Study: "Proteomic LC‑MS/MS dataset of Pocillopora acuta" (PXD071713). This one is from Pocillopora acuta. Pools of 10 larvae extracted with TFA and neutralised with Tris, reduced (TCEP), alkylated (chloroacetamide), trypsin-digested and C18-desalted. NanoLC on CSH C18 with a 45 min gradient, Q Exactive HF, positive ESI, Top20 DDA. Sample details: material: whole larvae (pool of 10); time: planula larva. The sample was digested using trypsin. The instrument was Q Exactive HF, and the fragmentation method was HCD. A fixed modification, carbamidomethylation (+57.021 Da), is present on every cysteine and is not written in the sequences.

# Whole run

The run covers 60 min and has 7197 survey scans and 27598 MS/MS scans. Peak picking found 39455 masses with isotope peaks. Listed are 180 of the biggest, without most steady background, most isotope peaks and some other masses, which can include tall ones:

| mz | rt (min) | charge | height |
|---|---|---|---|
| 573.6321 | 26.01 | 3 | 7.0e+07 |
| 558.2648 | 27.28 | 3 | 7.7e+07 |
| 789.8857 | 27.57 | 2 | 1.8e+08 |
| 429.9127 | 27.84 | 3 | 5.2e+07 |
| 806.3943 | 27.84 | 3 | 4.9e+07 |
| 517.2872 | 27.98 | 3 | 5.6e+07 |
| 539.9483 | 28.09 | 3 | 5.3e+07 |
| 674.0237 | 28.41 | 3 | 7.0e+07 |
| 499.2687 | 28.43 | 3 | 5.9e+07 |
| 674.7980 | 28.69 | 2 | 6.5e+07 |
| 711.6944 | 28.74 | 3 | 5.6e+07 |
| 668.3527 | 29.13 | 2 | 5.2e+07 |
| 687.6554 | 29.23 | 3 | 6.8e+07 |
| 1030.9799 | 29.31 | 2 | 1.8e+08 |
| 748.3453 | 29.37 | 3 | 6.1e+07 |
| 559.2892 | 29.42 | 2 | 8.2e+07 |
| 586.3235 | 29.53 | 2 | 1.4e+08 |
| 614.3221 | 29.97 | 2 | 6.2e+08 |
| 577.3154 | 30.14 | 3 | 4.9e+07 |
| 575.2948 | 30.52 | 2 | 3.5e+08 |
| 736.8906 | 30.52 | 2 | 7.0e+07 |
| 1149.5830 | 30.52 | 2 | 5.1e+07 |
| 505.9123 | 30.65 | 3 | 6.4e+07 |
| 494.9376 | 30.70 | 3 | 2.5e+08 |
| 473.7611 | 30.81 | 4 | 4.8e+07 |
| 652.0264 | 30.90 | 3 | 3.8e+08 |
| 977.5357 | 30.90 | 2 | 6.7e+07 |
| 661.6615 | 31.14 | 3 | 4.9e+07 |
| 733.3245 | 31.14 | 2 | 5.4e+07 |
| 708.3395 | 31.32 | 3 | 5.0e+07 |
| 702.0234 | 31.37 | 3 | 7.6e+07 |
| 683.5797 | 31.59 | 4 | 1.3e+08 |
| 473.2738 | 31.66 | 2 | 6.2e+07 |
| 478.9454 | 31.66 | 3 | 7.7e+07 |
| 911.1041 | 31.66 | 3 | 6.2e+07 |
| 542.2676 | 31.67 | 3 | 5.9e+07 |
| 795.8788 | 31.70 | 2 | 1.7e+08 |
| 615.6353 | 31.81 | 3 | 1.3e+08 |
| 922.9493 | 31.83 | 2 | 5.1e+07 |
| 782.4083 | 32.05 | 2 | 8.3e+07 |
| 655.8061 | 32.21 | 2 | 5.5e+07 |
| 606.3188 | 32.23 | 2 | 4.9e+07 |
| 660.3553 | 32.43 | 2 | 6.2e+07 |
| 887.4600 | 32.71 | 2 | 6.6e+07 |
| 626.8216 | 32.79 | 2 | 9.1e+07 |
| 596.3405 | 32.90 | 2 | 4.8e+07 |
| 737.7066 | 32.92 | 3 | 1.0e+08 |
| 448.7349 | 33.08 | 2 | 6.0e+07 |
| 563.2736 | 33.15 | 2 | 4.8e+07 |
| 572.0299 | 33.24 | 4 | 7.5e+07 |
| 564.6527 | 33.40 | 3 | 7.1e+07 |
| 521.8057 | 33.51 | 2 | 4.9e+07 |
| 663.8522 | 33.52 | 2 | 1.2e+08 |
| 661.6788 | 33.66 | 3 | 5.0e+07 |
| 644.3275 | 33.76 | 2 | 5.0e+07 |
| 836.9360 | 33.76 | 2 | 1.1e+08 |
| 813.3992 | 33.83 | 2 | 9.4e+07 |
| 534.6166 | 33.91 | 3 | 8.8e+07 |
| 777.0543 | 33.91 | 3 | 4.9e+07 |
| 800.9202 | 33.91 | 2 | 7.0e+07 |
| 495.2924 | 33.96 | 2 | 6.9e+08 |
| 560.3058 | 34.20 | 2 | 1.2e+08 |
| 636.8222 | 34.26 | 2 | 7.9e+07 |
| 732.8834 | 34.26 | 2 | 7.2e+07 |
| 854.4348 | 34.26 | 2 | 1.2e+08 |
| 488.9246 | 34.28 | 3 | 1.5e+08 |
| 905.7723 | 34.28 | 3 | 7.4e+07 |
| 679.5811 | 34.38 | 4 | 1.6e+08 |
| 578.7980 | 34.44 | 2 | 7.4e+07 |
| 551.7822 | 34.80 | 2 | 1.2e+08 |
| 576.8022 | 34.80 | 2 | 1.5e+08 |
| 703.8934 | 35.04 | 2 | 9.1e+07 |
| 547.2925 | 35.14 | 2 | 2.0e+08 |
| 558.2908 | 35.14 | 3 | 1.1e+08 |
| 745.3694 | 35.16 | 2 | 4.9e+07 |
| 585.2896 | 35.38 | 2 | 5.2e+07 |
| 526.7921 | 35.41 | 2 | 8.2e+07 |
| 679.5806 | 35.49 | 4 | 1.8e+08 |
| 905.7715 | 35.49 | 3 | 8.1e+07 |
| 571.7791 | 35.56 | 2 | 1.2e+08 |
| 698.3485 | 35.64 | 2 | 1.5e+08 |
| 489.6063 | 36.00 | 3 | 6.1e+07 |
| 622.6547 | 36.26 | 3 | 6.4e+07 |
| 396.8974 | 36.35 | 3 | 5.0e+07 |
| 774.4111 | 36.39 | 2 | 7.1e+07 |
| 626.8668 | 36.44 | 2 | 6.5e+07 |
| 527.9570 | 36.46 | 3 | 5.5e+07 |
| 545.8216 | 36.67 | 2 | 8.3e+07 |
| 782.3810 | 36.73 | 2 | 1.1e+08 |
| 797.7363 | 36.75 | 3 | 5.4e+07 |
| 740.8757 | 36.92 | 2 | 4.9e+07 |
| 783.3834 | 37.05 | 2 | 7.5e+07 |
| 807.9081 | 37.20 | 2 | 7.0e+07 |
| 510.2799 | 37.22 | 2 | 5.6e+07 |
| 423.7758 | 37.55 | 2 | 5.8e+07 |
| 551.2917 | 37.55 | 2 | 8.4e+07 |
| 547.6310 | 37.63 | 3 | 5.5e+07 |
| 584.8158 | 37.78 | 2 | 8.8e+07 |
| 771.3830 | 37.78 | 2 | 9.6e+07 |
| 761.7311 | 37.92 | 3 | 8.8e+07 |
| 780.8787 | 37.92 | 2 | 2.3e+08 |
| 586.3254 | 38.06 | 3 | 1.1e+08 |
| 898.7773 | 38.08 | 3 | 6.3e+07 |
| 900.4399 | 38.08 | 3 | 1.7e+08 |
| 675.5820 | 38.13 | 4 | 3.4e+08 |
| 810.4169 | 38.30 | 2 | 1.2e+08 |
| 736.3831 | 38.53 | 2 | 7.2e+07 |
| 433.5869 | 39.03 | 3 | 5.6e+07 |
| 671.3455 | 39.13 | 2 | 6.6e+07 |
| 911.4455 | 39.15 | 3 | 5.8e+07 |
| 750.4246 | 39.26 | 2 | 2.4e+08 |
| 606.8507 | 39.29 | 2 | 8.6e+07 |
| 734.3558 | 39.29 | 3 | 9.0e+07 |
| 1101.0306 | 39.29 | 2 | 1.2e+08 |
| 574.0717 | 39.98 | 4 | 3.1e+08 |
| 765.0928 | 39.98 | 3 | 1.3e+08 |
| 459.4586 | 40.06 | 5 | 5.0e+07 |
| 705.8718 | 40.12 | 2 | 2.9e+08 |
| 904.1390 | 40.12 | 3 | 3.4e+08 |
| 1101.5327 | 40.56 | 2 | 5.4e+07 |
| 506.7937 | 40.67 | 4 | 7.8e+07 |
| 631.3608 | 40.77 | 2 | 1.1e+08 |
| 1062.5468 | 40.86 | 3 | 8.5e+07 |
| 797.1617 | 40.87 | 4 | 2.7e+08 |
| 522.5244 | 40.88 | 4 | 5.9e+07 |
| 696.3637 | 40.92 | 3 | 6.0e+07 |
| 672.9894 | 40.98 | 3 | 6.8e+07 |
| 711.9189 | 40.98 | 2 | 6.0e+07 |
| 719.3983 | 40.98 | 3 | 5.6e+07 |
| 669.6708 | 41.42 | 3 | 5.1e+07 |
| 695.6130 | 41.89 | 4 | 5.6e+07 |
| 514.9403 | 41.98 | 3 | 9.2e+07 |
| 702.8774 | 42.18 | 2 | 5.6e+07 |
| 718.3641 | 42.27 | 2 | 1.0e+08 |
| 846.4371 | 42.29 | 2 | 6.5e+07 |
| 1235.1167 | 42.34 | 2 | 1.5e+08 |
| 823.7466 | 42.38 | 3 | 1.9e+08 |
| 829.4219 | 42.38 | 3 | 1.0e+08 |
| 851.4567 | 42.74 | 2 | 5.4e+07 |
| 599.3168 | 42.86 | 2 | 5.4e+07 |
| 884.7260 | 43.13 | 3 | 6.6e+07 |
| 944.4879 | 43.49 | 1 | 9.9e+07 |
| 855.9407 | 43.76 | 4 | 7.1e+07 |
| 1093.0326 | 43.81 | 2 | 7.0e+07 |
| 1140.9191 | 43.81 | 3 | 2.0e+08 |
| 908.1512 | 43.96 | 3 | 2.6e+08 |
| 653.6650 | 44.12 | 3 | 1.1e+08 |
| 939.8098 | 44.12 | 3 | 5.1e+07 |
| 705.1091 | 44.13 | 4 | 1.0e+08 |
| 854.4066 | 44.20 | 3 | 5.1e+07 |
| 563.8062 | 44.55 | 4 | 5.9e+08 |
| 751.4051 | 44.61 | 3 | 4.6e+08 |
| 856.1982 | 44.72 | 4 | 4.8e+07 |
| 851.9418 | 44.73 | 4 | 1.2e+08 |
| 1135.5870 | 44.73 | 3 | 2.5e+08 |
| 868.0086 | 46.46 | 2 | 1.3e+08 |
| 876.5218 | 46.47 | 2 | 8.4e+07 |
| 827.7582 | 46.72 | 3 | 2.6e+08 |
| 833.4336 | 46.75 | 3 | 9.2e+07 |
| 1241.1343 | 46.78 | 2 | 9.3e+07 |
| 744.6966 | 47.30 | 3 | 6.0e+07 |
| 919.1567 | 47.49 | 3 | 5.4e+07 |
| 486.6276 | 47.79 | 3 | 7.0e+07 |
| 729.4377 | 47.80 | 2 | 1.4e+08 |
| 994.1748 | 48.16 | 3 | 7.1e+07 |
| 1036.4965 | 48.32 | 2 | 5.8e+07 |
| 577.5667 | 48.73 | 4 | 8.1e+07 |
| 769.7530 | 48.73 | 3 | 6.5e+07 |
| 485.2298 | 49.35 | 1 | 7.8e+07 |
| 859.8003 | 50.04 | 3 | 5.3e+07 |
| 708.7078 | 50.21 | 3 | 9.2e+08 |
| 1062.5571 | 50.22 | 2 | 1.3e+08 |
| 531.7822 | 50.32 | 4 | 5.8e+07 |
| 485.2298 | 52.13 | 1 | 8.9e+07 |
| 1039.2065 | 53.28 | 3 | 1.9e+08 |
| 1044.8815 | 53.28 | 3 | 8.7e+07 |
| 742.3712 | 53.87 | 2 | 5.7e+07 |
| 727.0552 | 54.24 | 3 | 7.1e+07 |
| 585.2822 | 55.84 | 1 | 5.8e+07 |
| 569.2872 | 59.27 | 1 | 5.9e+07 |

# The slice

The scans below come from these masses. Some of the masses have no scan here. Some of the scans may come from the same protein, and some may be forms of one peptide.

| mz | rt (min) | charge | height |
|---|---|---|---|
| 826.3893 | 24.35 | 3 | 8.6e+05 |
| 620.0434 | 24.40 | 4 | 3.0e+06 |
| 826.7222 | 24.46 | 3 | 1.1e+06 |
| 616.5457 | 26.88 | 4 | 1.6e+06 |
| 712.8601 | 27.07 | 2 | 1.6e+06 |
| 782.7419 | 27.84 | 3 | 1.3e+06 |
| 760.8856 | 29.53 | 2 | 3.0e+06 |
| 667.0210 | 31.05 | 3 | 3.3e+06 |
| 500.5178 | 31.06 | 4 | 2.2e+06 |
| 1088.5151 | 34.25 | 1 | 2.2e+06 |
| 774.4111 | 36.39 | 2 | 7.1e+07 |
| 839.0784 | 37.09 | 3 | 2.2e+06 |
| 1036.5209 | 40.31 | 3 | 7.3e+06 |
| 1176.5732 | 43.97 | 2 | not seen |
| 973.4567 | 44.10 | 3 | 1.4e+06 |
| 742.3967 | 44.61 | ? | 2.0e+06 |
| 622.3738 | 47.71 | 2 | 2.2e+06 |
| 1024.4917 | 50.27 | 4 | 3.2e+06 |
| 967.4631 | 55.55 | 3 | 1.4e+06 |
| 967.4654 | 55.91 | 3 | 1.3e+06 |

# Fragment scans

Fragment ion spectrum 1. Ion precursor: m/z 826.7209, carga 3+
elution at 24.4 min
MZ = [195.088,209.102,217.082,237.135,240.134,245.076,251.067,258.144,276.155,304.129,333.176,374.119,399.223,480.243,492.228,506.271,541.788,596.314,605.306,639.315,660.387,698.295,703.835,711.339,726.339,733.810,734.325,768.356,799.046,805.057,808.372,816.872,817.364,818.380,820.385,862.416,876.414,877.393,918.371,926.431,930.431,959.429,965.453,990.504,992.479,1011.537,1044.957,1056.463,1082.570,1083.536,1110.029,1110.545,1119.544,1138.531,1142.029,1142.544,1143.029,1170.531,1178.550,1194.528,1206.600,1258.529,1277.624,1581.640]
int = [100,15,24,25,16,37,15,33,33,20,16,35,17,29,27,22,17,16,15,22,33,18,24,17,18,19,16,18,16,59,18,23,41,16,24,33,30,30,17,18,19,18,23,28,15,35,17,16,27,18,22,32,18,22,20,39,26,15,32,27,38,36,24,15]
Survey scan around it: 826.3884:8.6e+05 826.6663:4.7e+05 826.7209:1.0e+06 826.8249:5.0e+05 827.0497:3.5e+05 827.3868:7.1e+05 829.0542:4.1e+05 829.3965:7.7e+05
Matched peaks: y2 = 276.155, y3 = 333.176, y4 = 480.243, y6 = 726.339, y9 = 1056.463, y11 = 1258.529, y12²⁺ = 698.295, y13²⁺ = 733.810, y14 = 1581.640, y21²⁺ = 1142.029, y22²⁺ = 1170.531, b2 = 195.088, b7 = 660.387, b8²⁺ = 399.223, b10 = 1011.537, b10²⁺ = 506.271, b11 = 1082.570, b11²⁺ = 541.788, b14²⁺ = 711.339, b17²⁺ = 876.414, y2-H2O = 258.144, y11-CH4SO = 1194.528, y21-CH4SO²⁺ = 1110.029, precursor-CH4SO³⁺ = 805.057, precursor-H2O³⁺ = 820.385
Matches:
* HGPVGLVHVDAHSDTNDVM[Oxidation]FGEK selected as M+1 - 99%
Source protein: Agmatinase (PMEA_00026716, A0AAU9XQ28, Pocillopora meandrina)

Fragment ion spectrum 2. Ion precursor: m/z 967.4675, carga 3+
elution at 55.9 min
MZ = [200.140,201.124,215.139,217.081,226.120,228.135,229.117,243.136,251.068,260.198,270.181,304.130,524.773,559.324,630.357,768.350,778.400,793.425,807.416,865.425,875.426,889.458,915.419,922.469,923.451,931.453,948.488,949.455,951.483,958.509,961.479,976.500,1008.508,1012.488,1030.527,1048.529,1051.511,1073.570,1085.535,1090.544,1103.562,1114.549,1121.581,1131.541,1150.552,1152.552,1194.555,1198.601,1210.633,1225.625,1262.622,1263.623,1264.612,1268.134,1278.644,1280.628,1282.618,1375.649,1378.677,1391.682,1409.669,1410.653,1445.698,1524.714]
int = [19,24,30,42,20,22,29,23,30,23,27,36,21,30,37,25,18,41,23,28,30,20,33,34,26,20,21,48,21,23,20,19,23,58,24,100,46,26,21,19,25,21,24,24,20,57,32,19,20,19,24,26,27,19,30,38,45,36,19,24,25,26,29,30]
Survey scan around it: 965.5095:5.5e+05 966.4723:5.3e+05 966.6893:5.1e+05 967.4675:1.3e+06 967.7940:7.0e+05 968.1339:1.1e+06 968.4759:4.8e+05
Matched peaks: y2 = 260.198, y5 = 559.324, y6 = 630.357, y7 = 793.425, y8 = 922.469, y9 = 1051.511, y10 = 1152.552, y11 = 1280.628, y12 = 1409.669, y17²⁺ = 976.500, b3 = 270.181, b9 = 949.455, b11 = 1194.555, b13 = 1378.677, y11-H2O = 1262.622, b9-H2O = 931.453, precursor-H2O³⁺ = 961.479, y11-H2O 13C = 1263.623
Matches:
* GVLACLDGYMNIALEQTEEYANGQLK - 90%
Source protein: U6 snRNA-associated Sm-like protein LSm6 (pdam_00001115, A0A3M6UMR3, Pocillopora damicornis)
Probably mixed in: LGFTQADVGLALGTLYGNVFSQTTICR, charge 3, m/z 968.16; its peaks: y7 = 865.425, y8 = 1012.488, b11 = 1073.570, y12 = 1445.698

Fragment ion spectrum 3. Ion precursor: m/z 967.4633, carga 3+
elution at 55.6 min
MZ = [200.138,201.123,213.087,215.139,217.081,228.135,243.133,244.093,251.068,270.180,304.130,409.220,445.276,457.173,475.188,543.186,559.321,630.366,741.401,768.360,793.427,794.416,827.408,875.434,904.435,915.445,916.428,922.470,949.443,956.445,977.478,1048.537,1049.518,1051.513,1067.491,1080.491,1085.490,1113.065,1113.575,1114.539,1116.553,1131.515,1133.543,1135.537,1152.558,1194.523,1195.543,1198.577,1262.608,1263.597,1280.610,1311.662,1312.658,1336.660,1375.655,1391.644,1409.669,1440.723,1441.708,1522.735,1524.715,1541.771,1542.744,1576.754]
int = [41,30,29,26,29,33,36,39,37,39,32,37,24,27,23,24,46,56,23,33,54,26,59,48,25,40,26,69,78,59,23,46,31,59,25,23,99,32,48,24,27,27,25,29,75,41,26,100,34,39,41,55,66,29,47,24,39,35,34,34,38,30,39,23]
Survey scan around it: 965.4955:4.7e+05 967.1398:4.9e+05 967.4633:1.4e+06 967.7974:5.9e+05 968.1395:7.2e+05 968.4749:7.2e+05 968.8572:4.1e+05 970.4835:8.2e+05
The same precursor as scan 2 and at about the same time. Shared peaks include that scan's y5, y6, y7, y8, y9, y10, y11 and y12.
Matched peaks: y4 = 445.276, y5 = 559.321, y6 = 630.366, y7 = 793.427, y8 = 922.470, y9 = 1051.513, y10 = 1152.558, y11 = 1280.610, y12 = 1409.669, y13 = 1522.735, b3 = 270.180, b9 = 949.443, b10 = 1080.491, b11 = 1194.523, y8-H2O = 904.435, y10-NH3 = 1135.537, y11-H2O = 1262.608, y11-NH3 = 1263.597, y12-H2O = 1391.644, y14-NH3 = 1576.754, b8-H2O = 768.360
Matches:
* GVLACLDGYMNIALEQTEEYANGQLK - 99%
Source protein: U6 snRNA-associated Sm-like protein LSm6 (pdam_00001115, A0A3M6UMR3, Pocillopora damicornis)
Probably mixed in: QDFTELLEEGFVDSFR, charge 2, m/z 966.45; its peaks: b2 = 244.093, y3 = 409.220, y7 = 827.408, y8 = 956.445, y9 = 1085.490, y10 = 1198.577, y11 = 1311.662

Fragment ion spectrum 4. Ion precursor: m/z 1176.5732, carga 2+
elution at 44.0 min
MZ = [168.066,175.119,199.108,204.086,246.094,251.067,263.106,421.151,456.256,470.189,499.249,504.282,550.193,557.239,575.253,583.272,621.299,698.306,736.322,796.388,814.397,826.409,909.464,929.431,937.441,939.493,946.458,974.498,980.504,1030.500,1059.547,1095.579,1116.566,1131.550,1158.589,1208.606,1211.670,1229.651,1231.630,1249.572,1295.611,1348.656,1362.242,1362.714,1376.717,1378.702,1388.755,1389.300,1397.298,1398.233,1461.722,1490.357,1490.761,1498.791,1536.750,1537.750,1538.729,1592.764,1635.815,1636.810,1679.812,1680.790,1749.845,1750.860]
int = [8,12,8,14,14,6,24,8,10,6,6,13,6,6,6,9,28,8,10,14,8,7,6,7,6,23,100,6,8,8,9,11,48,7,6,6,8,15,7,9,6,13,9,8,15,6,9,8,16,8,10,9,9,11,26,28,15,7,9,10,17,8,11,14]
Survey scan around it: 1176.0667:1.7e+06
Matched peaks: y1 = 175.119, y6 = 621.299, y7 = 736.322, y9 = 946.458, y10 = 1059.547, y11 = 1116.566, y12 = 1229.651, y13 = 1376.717, y14 = 1536.750, y15 = 1635.815, y16 = 1749.845, b8 = 814.397, y9-NH3 = 929.431, b5-H2O = 470.189, b6-H2O = 583.272, b7-NH3 = 698.306, b8-H2O = 796.388, y14 13C = 1537.750, y15 13C = 1636.810, y16 13C = 1750.860
Matches:
* ETAEGLNVCFIGIPLDSGTSNR selected as M+2 - 99%
Source protein: Agmatinase (PMEA_00026716, A0AAU9XQ28, Pocillopora meandrina)

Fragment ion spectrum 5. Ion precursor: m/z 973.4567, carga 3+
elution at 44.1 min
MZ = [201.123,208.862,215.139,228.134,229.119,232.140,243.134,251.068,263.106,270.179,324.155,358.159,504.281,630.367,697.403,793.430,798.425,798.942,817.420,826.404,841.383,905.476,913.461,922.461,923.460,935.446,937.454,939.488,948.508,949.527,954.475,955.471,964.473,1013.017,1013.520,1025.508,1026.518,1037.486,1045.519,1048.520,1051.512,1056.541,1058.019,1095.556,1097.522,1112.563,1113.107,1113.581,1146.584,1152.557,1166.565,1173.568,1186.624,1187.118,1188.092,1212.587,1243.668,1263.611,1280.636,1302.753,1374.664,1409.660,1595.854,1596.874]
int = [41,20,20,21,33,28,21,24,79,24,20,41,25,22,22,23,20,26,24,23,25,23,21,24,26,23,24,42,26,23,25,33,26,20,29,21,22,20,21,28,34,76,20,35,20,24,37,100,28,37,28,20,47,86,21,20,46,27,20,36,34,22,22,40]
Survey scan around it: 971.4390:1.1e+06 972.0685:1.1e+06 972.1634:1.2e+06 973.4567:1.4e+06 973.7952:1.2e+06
Matched peaks: y6 = 630.367, y7 = 793.430, y8 = 922.461, y9 = 1051.512, y10 = 1152.557, y11 = 1280.636, y12 = 1409.660, b3 = 270.179, y8 13C = 923.460
Matches:
* GVLACLDGYM[Oxidation]N[Deamidated]IALEQTEEYANGQLK selected as M+1 - 80%
* GVLACLDGYM[Oxidation]NIALEQTEEYANGQLK selected as M+2 - 10%
The extra dalton could be deamidation or an isotope peak.
Source protein: U6 snRNA-associated Sm-like protein LSm6 (pdam_00001115, A0A3M6UMR3, Pocillopora damicornis)

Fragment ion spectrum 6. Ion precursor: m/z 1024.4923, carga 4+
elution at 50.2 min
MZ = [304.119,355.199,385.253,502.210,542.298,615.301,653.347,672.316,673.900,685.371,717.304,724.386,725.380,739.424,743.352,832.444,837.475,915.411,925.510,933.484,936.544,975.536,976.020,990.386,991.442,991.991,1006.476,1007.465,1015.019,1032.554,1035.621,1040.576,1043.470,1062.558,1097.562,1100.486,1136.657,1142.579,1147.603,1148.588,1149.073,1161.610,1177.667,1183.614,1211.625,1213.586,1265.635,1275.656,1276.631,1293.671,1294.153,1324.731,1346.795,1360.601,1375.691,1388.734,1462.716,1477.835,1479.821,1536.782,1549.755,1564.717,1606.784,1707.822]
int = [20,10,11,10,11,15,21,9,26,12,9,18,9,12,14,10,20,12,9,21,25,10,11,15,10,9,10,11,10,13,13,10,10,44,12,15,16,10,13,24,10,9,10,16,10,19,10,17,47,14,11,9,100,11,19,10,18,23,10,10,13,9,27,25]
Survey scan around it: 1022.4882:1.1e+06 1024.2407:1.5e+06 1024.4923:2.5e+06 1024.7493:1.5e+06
Matched peaks: y5 = 653.347, y6 = 724.386, y7 = 837.475, y8 = 936.544, y9 = 1035.621, y10 = 1136.657, y12 = 1346.795, y12²⁺ = 673.900, y13 = 1477.835, y13²⁺ = 739.424, y17²⁺ = 975.536, y19²⁺ = 1097.562, y21²⁺ = 1183.614, y23²⁺ = 1293.671, b4 = 502.210, b5 = 615.301, b6 = 672.316, b7 = 743.352, b9 = 915.411, b10 = 1043.470, b11 = 1100.486, b12 = 1213.586, b13 = 1360.601, b15 = 1564.717
Matches:
* KEEDIGAGDQGLM[Oxidation]FGYATDETEELMPLTVVLAHNLNR selected as M+2 - 99%
Source protein: S-adenosylmethionine synthase (PMEA_00007449, A0AAU9WM91, Pocillopora meandrina)

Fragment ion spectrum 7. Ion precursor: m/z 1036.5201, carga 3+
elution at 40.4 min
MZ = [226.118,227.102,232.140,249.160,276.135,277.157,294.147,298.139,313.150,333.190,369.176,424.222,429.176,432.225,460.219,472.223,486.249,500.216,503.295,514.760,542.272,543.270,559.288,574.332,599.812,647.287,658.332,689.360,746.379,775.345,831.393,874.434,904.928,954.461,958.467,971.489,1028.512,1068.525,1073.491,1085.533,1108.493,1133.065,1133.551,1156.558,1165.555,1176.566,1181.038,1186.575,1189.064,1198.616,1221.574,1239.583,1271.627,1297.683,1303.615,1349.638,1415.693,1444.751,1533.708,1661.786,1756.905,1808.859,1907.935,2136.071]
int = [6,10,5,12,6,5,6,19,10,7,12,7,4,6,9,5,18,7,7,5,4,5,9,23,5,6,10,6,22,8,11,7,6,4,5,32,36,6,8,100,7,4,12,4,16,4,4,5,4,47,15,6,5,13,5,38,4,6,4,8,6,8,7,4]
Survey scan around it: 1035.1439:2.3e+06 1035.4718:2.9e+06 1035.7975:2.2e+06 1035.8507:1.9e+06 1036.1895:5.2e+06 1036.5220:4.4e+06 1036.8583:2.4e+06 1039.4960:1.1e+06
Matched peaks: y2 = 232.140, y3 = 333.190, y5 = 503.295, y6 = 574.332, y7 = 689.360, y8 = 746.379, y9 = 874.434, y10 = 971.489, y10²⁺ = 486.249, y11 = 1028.512, y11²⁺ = 514.760, y12 = 1085.533, y12²⁺ = 543.270, y13 = 1198.616, y13²⁺ = 599.812, y14 = 1297.683, y15 = 1444.751, y19 = 1756.905, b2 = 277.157, b9 = 1108.493, b10 = 1221.574, b11 = 1349.638, b13 = 1533.708, b15 = 1661.786, b15²⁺ = 831.393, b16 = 1808.859, b16²⁺ = 904.928, b17²⁺ = 954.461, a2 = 249.160, int QP = 226.118, int GAF = 276.135, int QPS = 313.150, int PSGAF = 460.219, int YHLQ = 542.272, int PSGAFV = 559.288
Matches:
* YLDDSTIYHLQPSGAFVIGGPQGDAGLTGR selected as M+2 - 99%
Source protein: S-adenosylmethionine synthase (PMEA_00007449, A0AAU9WM91, Pocillopora meandrina)

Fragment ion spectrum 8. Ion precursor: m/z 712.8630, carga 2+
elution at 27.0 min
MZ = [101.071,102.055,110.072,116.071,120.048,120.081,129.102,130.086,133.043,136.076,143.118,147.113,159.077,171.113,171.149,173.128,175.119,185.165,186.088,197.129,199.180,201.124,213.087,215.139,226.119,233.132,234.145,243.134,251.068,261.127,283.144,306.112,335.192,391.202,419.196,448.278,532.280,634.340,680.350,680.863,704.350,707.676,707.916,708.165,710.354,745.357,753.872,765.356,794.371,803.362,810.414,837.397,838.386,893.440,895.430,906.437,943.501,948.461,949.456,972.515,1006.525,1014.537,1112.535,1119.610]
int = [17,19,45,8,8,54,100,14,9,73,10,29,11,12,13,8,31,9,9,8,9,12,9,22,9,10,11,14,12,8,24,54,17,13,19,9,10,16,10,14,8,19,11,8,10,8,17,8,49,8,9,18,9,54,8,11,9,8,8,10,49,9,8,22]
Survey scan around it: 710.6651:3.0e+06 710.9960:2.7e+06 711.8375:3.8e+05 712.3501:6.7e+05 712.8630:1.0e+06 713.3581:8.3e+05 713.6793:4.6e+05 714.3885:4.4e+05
Matched peaks: y1 = 147.113, y2 = 234.145, y3 = 335.192, y4 = 448.278, y6 = 634.340, y7 = 794.371, y8 = 893.440, y9 = 1006.525, y10 = 1119.610, b2 = 159.077, b3 = 306.112, b4 = 419.196, b5 = 532.280, y1-H2O = 129.102, y1-NH3 = 130.086, a4 = 391.202, precursor-CH4SO²⁺ = 680.863, precursor-NH3²⁺ = 704.350, imm(E) = 102.055, imm(C(cam)) = 133.043
Matches:
* TGM[Oxidation]ILVCGEITSK - 99%
Source protein: S-adenosylmethionine synthase (PMEA_00007449, A0AAU9WM91, Pocillopora meandrina)

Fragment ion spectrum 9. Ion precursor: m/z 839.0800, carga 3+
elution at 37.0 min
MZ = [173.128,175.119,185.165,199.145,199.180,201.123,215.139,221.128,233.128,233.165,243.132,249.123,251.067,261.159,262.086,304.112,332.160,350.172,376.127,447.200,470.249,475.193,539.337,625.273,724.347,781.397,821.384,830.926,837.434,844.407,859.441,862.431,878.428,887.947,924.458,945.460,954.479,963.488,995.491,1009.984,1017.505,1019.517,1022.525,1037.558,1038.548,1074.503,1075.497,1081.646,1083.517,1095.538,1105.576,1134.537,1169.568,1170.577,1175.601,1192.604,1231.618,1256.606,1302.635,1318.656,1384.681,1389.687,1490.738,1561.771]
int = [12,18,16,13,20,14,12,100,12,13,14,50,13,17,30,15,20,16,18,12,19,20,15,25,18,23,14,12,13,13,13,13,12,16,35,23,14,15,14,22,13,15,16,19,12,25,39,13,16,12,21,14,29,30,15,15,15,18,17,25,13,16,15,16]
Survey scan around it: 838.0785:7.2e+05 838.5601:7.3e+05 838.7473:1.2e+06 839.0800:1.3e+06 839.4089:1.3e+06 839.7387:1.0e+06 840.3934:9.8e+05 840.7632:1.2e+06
Matched peaks: y1 = 175.119, y4 = 470.249, y8 = 844.407, y11 = 1169.568, y13 = 1384.681, y15²⁺ = 821.384, y19²⁺ = 1019.517, b2 = 262.086, b3 = 376.127, b4 = 475.193, b11 = 1256.606, y11-CH4SO = 1105.576, y12-CH4SO = 1192.604, y18-NH3²⁺ = 954.479, a4 = 447.200, y11 13C = 1170.577
Matches:
* TCNVLVALEQQSPDIAM[Oxidation]GVHTGR selected as M+3 - 90%
Source protein: S-adenosylmethionine synthase (PMEA_00007449, A0AAU9WM91, Pocillopora meandrina)

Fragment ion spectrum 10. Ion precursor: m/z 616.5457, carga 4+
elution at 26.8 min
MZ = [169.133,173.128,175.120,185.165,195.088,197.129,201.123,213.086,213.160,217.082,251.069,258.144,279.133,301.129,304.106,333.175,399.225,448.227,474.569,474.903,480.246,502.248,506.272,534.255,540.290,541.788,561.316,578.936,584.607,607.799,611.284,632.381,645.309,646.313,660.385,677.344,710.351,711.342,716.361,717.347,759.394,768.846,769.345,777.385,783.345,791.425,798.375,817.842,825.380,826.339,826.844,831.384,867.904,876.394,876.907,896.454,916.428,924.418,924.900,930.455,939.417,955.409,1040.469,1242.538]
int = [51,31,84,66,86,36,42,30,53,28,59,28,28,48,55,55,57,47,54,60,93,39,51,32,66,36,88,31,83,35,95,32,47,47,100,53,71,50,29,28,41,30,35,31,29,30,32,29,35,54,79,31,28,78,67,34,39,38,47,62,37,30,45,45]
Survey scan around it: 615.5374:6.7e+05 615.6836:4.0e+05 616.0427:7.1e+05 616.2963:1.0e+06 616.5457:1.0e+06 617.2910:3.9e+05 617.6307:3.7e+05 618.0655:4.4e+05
Matched peaks: y3 = 333.175, y4 = 480.246, y5 = 611.284, y6 = 710.351, y7 = 825.380, y8 = 939.417, y9 = 1040.469, y11 = 1242.538, y14²⁺ = 783.345, b2 = 195.088, b5 = 448.227, b6 = 561.316, b7 = 660.385, b8²⁺ = 399.225, b10²⁺ = 506.272, b11²⁺ = 541.788, b14²⁺ = 711.342, b14³⁺ = 474.569, b17²⁺ = 876.394, b17³⁺ = 584.607, y2-H2O = 258.144, b17-NH3²⁺ = 867.904, int PV-CO = 169.133, int LV-CO = 185.165, int PV = 197.129, int LV = 213.160, int DT = 217.082, b14³⁺ 13C = 474.903
Matches:
* HGPVGLVHVDAHSDTNDVMFGEK selected as M+2 - 99%
Source protein: Agmatinase (PMEA_00026716, A0AAU9XQ28, Pocillopora meandrina)

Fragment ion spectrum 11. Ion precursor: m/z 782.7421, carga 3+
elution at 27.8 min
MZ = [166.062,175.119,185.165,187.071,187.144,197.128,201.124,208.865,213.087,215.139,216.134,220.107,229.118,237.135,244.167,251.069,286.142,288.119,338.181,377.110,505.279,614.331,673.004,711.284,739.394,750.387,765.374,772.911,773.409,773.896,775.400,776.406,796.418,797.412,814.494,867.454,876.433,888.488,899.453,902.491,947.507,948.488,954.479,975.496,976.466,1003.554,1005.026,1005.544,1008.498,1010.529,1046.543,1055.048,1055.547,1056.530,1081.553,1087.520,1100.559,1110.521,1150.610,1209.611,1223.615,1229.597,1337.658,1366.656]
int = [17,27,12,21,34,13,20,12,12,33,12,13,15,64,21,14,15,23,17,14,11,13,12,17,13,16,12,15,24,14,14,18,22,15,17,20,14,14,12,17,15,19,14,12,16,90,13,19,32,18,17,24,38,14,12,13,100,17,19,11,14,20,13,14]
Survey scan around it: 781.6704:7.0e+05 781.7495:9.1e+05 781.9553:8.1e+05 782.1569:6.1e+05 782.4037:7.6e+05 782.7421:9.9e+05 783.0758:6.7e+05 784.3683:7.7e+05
Matched peaks: y1 = 175.119, y6 = 775.400, y7 = 888.488, y9 = 1100.559, y10 = 1229.597, y11 = 1366.656, y18²⁺ = 1055.048, b2 = 237.135, b3 = 338.181, y18-NH3²⁺ = 1046.543, b11-H2O²⁺ = 614.331, b17-H2O²⁺ = 948.488, precursor-H2O³⁺ = 776.406, y18²⁺ 13C = 1055.547
Matches:
* VHTIVISTQHEPDITLEEQR selected as M+1 - 90%
Source protein: S-adenosylmethionine synthase (PMEA_00007449, A0AAU9WM91, Pocillopora meandrina)

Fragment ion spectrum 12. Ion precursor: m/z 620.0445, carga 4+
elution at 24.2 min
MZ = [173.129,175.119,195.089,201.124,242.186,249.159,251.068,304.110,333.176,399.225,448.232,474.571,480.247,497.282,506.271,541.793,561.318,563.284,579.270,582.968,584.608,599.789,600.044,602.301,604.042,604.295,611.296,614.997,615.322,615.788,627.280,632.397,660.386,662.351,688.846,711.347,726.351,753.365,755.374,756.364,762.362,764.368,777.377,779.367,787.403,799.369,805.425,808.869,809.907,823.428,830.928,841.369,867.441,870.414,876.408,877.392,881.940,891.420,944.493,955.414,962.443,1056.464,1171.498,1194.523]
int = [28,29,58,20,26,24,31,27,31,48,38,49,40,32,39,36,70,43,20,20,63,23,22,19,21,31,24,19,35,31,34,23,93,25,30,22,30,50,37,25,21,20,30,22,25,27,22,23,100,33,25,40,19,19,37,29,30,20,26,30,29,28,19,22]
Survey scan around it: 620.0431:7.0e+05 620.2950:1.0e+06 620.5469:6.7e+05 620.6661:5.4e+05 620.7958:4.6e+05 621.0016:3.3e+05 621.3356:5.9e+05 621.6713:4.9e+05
Matched peaks: y3 = 333.176, y4 = 480.247, y5 = 627.280, y6 = 726.351, y7 = 841.369, y8 = 955.414, y9 = 1056.464, y10 = 1171.498, b2 = 195.089, b5 = 448.232, b6 = 561.318, b7 = 660.386, b8²⁺ = 399.225, b10²⁺ = 506.271, b11²⁺ = 541.793, b14²⁺ = 711.347, b14³⁺ = 474.571, b17²⁺ = 876.408, b17³⁺ = 584.608, y5-CH4SO = 563.284, y6-CH4SO = 662.351, y7-CH4SO = 777.377, y8-CH4SO = 891.420, y11-CH4SO = 1194.523, precursor-CH4SO⁴⁺ = 604.042, precursor-NH3⁴⁺ = 615.788, precursor-CH4SO⁴⁺ 13C = 604.295
Matches:
* HGPVGLVHVDAHSDTNDVM[Oxidation]FGEK - 99%
Source protein: Agmatinase (PMEA_00026716, A0AAU9XQ28, Pocillopora meandrina)

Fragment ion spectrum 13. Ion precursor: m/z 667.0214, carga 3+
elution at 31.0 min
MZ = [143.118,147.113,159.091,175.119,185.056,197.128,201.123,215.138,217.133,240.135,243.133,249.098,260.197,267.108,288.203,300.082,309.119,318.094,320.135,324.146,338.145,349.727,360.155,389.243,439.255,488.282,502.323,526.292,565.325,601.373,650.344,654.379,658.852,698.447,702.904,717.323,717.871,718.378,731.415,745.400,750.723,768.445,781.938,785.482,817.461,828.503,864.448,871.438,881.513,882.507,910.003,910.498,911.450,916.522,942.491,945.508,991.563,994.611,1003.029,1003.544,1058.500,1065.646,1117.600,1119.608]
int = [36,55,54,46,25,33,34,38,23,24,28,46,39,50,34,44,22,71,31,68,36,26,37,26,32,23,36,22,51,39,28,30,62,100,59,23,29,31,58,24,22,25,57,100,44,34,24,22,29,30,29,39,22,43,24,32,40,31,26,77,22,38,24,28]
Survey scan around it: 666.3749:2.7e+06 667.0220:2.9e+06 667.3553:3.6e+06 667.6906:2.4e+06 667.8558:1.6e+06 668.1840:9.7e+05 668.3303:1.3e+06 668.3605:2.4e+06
Matched peaks: y1 = 147.113, y2 = 260.197, y3 = 389.243, y4 = 502.323, y6 = 698.447, y6²⁺ = 349.727, y7 = 785.482, y8 = 916.522, y9 = 1003.544, y10 = 1117.600, y13²⁺ = 717.871, b2 = 324.146, b4 = 565.325, y7-NH3 = 768.445, b7-H2O = 864.448, int PVIE = 439.255, imm(W) = 159.091, y13²⁺ 13C = 718.378
Matches:
* WHKIPGYNSMSPVIELK - 99%
Source protein: Uncharacterized protein (pdam_00006171, A0A3M6UTP1, Pocillopora damicornis)

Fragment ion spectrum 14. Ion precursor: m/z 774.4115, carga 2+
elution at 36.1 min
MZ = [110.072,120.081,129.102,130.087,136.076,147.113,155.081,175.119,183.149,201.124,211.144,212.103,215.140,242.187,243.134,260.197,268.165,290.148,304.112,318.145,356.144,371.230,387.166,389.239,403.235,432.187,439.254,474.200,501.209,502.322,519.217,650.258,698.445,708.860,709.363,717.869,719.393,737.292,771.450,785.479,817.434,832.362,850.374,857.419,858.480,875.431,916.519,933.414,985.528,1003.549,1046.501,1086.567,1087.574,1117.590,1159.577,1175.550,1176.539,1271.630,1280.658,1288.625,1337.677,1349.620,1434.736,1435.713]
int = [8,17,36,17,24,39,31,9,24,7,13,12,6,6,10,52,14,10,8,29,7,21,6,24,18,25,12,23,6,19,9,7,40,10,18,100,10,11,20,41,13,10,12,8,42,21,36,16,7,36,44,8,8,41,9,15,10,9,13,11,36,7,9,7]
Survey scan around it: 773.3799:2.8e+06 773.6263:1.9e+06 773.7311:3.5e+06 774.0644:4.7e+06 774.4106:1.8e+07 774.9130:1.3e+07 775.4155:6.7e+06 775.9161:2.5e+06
Compared with scan 13, the neutral mass is about 451.23 Da lighter. The peaks in common include scan 13's y3, y4, y6, y7, y8, y9, y10 and y13²⁺.
Matched peaks: y1 = 147.113, y2 = 260.197, y3 = 389.239, y4 = 502.322, y6 = 698.445, y7 = 785.479, y8 = 916.519, y9 = 1003.549, y10 = 1117.590, y11 = 1280.658, y12 = 1337.677, y13 = 1434.736, y13²⁺ = 717.869, b2 = 211.144, b3 = 268.165, b8 = 850.374, b10 = 1046.501, b11 = 1159.577, b12 = 1288.625, y1-H2O = 129.102, y1-NH3 = 130.087, y2-H2O = 242.187, y3-H2O = 371.230, y13-H2O²⁺ = 708.860, b8-H2O = 832.362, a2 = 183.149, int PG = 155.081, int IE-CO = 215.140, int IE = 243.134, int PGY = 318.145, int PGYN = 432.187, int PVIE = 439.254, int PGYNS = 519.217, int PGYNSM = 650.258, imm(Y) = 136.076
Matches:
* IPGYNSMSPVIELK - 99%
Source protein: Uncharacterized protein (pdam_00006171, A0A3M6UTP1, Pocillopora damicornis)

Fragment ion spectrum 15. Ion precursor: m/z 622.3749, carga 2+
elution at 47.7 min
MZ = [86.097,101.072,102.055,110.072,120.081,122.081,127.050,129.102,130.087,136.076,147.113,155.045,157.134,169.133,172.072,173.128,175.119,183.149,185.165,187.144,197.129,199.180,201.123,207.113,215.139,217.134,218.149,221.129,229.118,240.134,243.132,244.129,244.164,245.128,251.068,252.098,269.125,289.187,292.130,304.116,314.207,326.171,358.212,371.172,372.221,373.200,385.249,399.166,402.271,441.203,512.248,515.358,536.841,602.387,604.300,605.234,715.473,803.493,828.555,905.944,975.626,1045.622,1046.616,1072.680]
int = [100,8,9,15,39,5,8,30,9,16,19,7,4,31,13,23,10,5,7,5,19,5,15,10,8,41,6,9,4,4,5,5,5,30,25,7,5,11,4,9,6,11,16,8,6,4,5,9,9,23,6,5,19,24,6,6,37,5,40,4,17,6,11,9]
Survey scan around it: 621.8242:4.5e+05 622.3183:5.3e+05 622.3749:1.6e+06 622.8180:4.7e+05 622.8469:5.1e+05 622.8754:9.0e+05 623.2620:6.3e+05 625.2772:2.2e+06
Matched peaks: y1 = 147.113, y2 = 218.149, y3 = 289.187, y4 = 402.271, y5 = 515.358, y6 = 602.387, y7 = 715.473, y8 = 828.555, y9 = 975.626, y10 = 1072.680, y10²⁺ = 536.841, b2 = 172.072, b3 = 269.125, y1-H2O = 129.102, y1-NH3 = 130.087, y2-NH3 = 201.123, y4-NH3 = 385.249, b2-NH3 = 155.045, b3-NH3 = 252.098, b4-NH3 = 399.166, b5-NH3 = 512.248, int PF-CO = 217.134, int PF = 245.128, int LLS = 314.207, int PFL = 358.212, imm(L/I) = 86.097, imm(F) = 120.081
Matches:
* GNPFLLSILAAK - 99%
Source protein: Methionine--tRNA ligase, cytoplasmic (PMEA_00027608, A0AAU9XRG2, Pocillopora meandrina)

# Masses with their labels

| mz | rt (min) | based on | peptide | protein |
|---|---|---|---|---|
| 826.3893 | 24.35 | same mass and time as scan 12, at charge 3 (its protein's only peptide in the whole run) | HGPVGLVHVDAHSDTNDVM[Oxidation]FGEK | Agmatinase (A0AAU9XQ28) (rests on one peptide) |
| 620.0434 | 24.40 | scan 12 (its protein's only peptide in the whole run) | HGPVGLVHVDAHSDTNDVM[Oxidation]FGEK | Agmatinase (A0AAU9XQ28) (rests on one peptide) |
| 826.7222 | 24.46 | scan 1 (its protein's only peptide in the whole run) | HGPVGLVHVDAHSDTNDVM[Oxidation]FGEK selected as M+1 | Agmatinase (A0AAU9XQ28) (rests on one peptide) |
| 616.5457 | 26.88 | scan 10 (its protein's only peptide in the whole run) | HGPVGLVHVDAHSDTNDVMFGEK selected as M+2 | Agmatinase (A0AAU9XQ28) (rests on one peptide) |
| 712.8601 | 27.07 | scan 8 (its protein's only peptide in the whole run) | TGM[Oxidation]ILVCGEITSK | S-adenosylmethionine synthase (A0AAU9WM91) (rests on one peptide) |
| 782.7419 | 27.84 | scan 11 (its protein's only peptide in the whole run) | VHTIVISTQHEPDITLEEQR selected as M+1 | S-adenosylmethionine synthase (A0AAU9WM91) (rests on one peptide) |
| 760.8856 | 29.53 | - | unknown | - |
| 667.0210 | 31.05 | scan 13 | WHKIPGYNSMSPVIELK | Uncharacterized protein (A0A3M6UTP1) |
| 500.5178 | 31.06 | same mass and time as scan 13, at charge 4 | WHKIPGYNSMSPVIELK | Uncharacterized protein (A0A3M6UTP1) |
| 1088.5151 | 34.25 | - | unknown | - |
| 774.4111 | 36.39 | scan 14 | IPGYNSMSPVIELK | Uncharacterized protein (A0A3M6UTP1) |
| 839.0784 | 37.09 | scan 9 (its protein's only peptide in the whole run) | TCNVLVALEQQSPDIAM[Oxidation]GVHTGR selected as M+3 | S-adenosylmethionine synthase (A0AAU9WM91) (rests on one peptide) |
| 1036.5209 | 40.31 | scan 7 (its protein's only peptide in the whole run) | YLDDSTIYHLQPSGAFVIGGPQGDAGLTGR selected as M+2 | S-adenosylmethionine synthase (A0AAU9WM91) (rests on one peptide) |
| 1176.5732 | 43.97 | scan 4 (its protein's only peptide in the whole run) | ETAEGLNVCFIGIPLDSGTSNR selected as M+2 | Agmatinase (A0AAU9XQ28) (rests on one peptide) |
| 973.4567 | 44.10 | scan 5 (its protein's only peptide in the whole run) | GVLACLDGYM[Oxidation]N[Deamidated]IALEQTEEYANGQLK selected as M+1 (uncertain) | U6 snRNA-associated Sm-like protein LSm6 (A0A3M6UMR3) (rests on one peptide) |
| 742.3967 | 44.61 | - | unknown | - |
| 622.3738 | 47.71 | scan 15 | GNPFLLSILAAK | Methionine--tRNA ligase, cytoplasmic (A0AAU9XRG2) |
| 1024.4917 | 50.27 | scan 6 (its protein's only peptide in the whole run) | KEEDIGAGDQGLM[Oxidation]FGYATDETEELMPLTVVLAHNLNR selected as M+2 | S-adenosylmethionine synthase (A0AAU9WM91) (rests on one peptide) |
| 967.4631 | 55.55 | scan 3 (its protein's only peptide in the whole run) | GVLACLDGYMNIALEQTEEYANGQLK | U6 snRNA-associated Sm-like protein LSm6 (A0A3M6UMR3) (rests on one peptide) |
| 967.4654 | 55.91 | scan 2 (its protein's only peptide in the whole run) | GVLACLDGYMNIALEQTEEYANGQLK | U6 snRNA-associated Sm-like protein LSm6 (A0A3M6UMR3) (rests on one peptide) |

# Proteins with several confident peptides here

- Scans 1, 4, 10 and 12: 2 peptides of Agmatinase (PMEA_00026716, A0AAU9XQ28, Pocillopora meandrina). These scans cover residues 388-409 and 498-520 of its 675 residues.
- Scans 6, 7, 8, 9 and 11: 5 peptides of S-adenosylmethionine synthase (PMEA_00007449, A0AAU9WM91, Pocillopora meandrina). These scans cover residues 78-90, 119-178, 216-235 and 251-280 of its 412 residues.
- Scans 13 and 14: 2 peptides of Uncharacterized protein (pdam_00006171, A0A3M6UTP1, Pocillopora damicornis). These scans cover residues 118-134 of its 314 residues.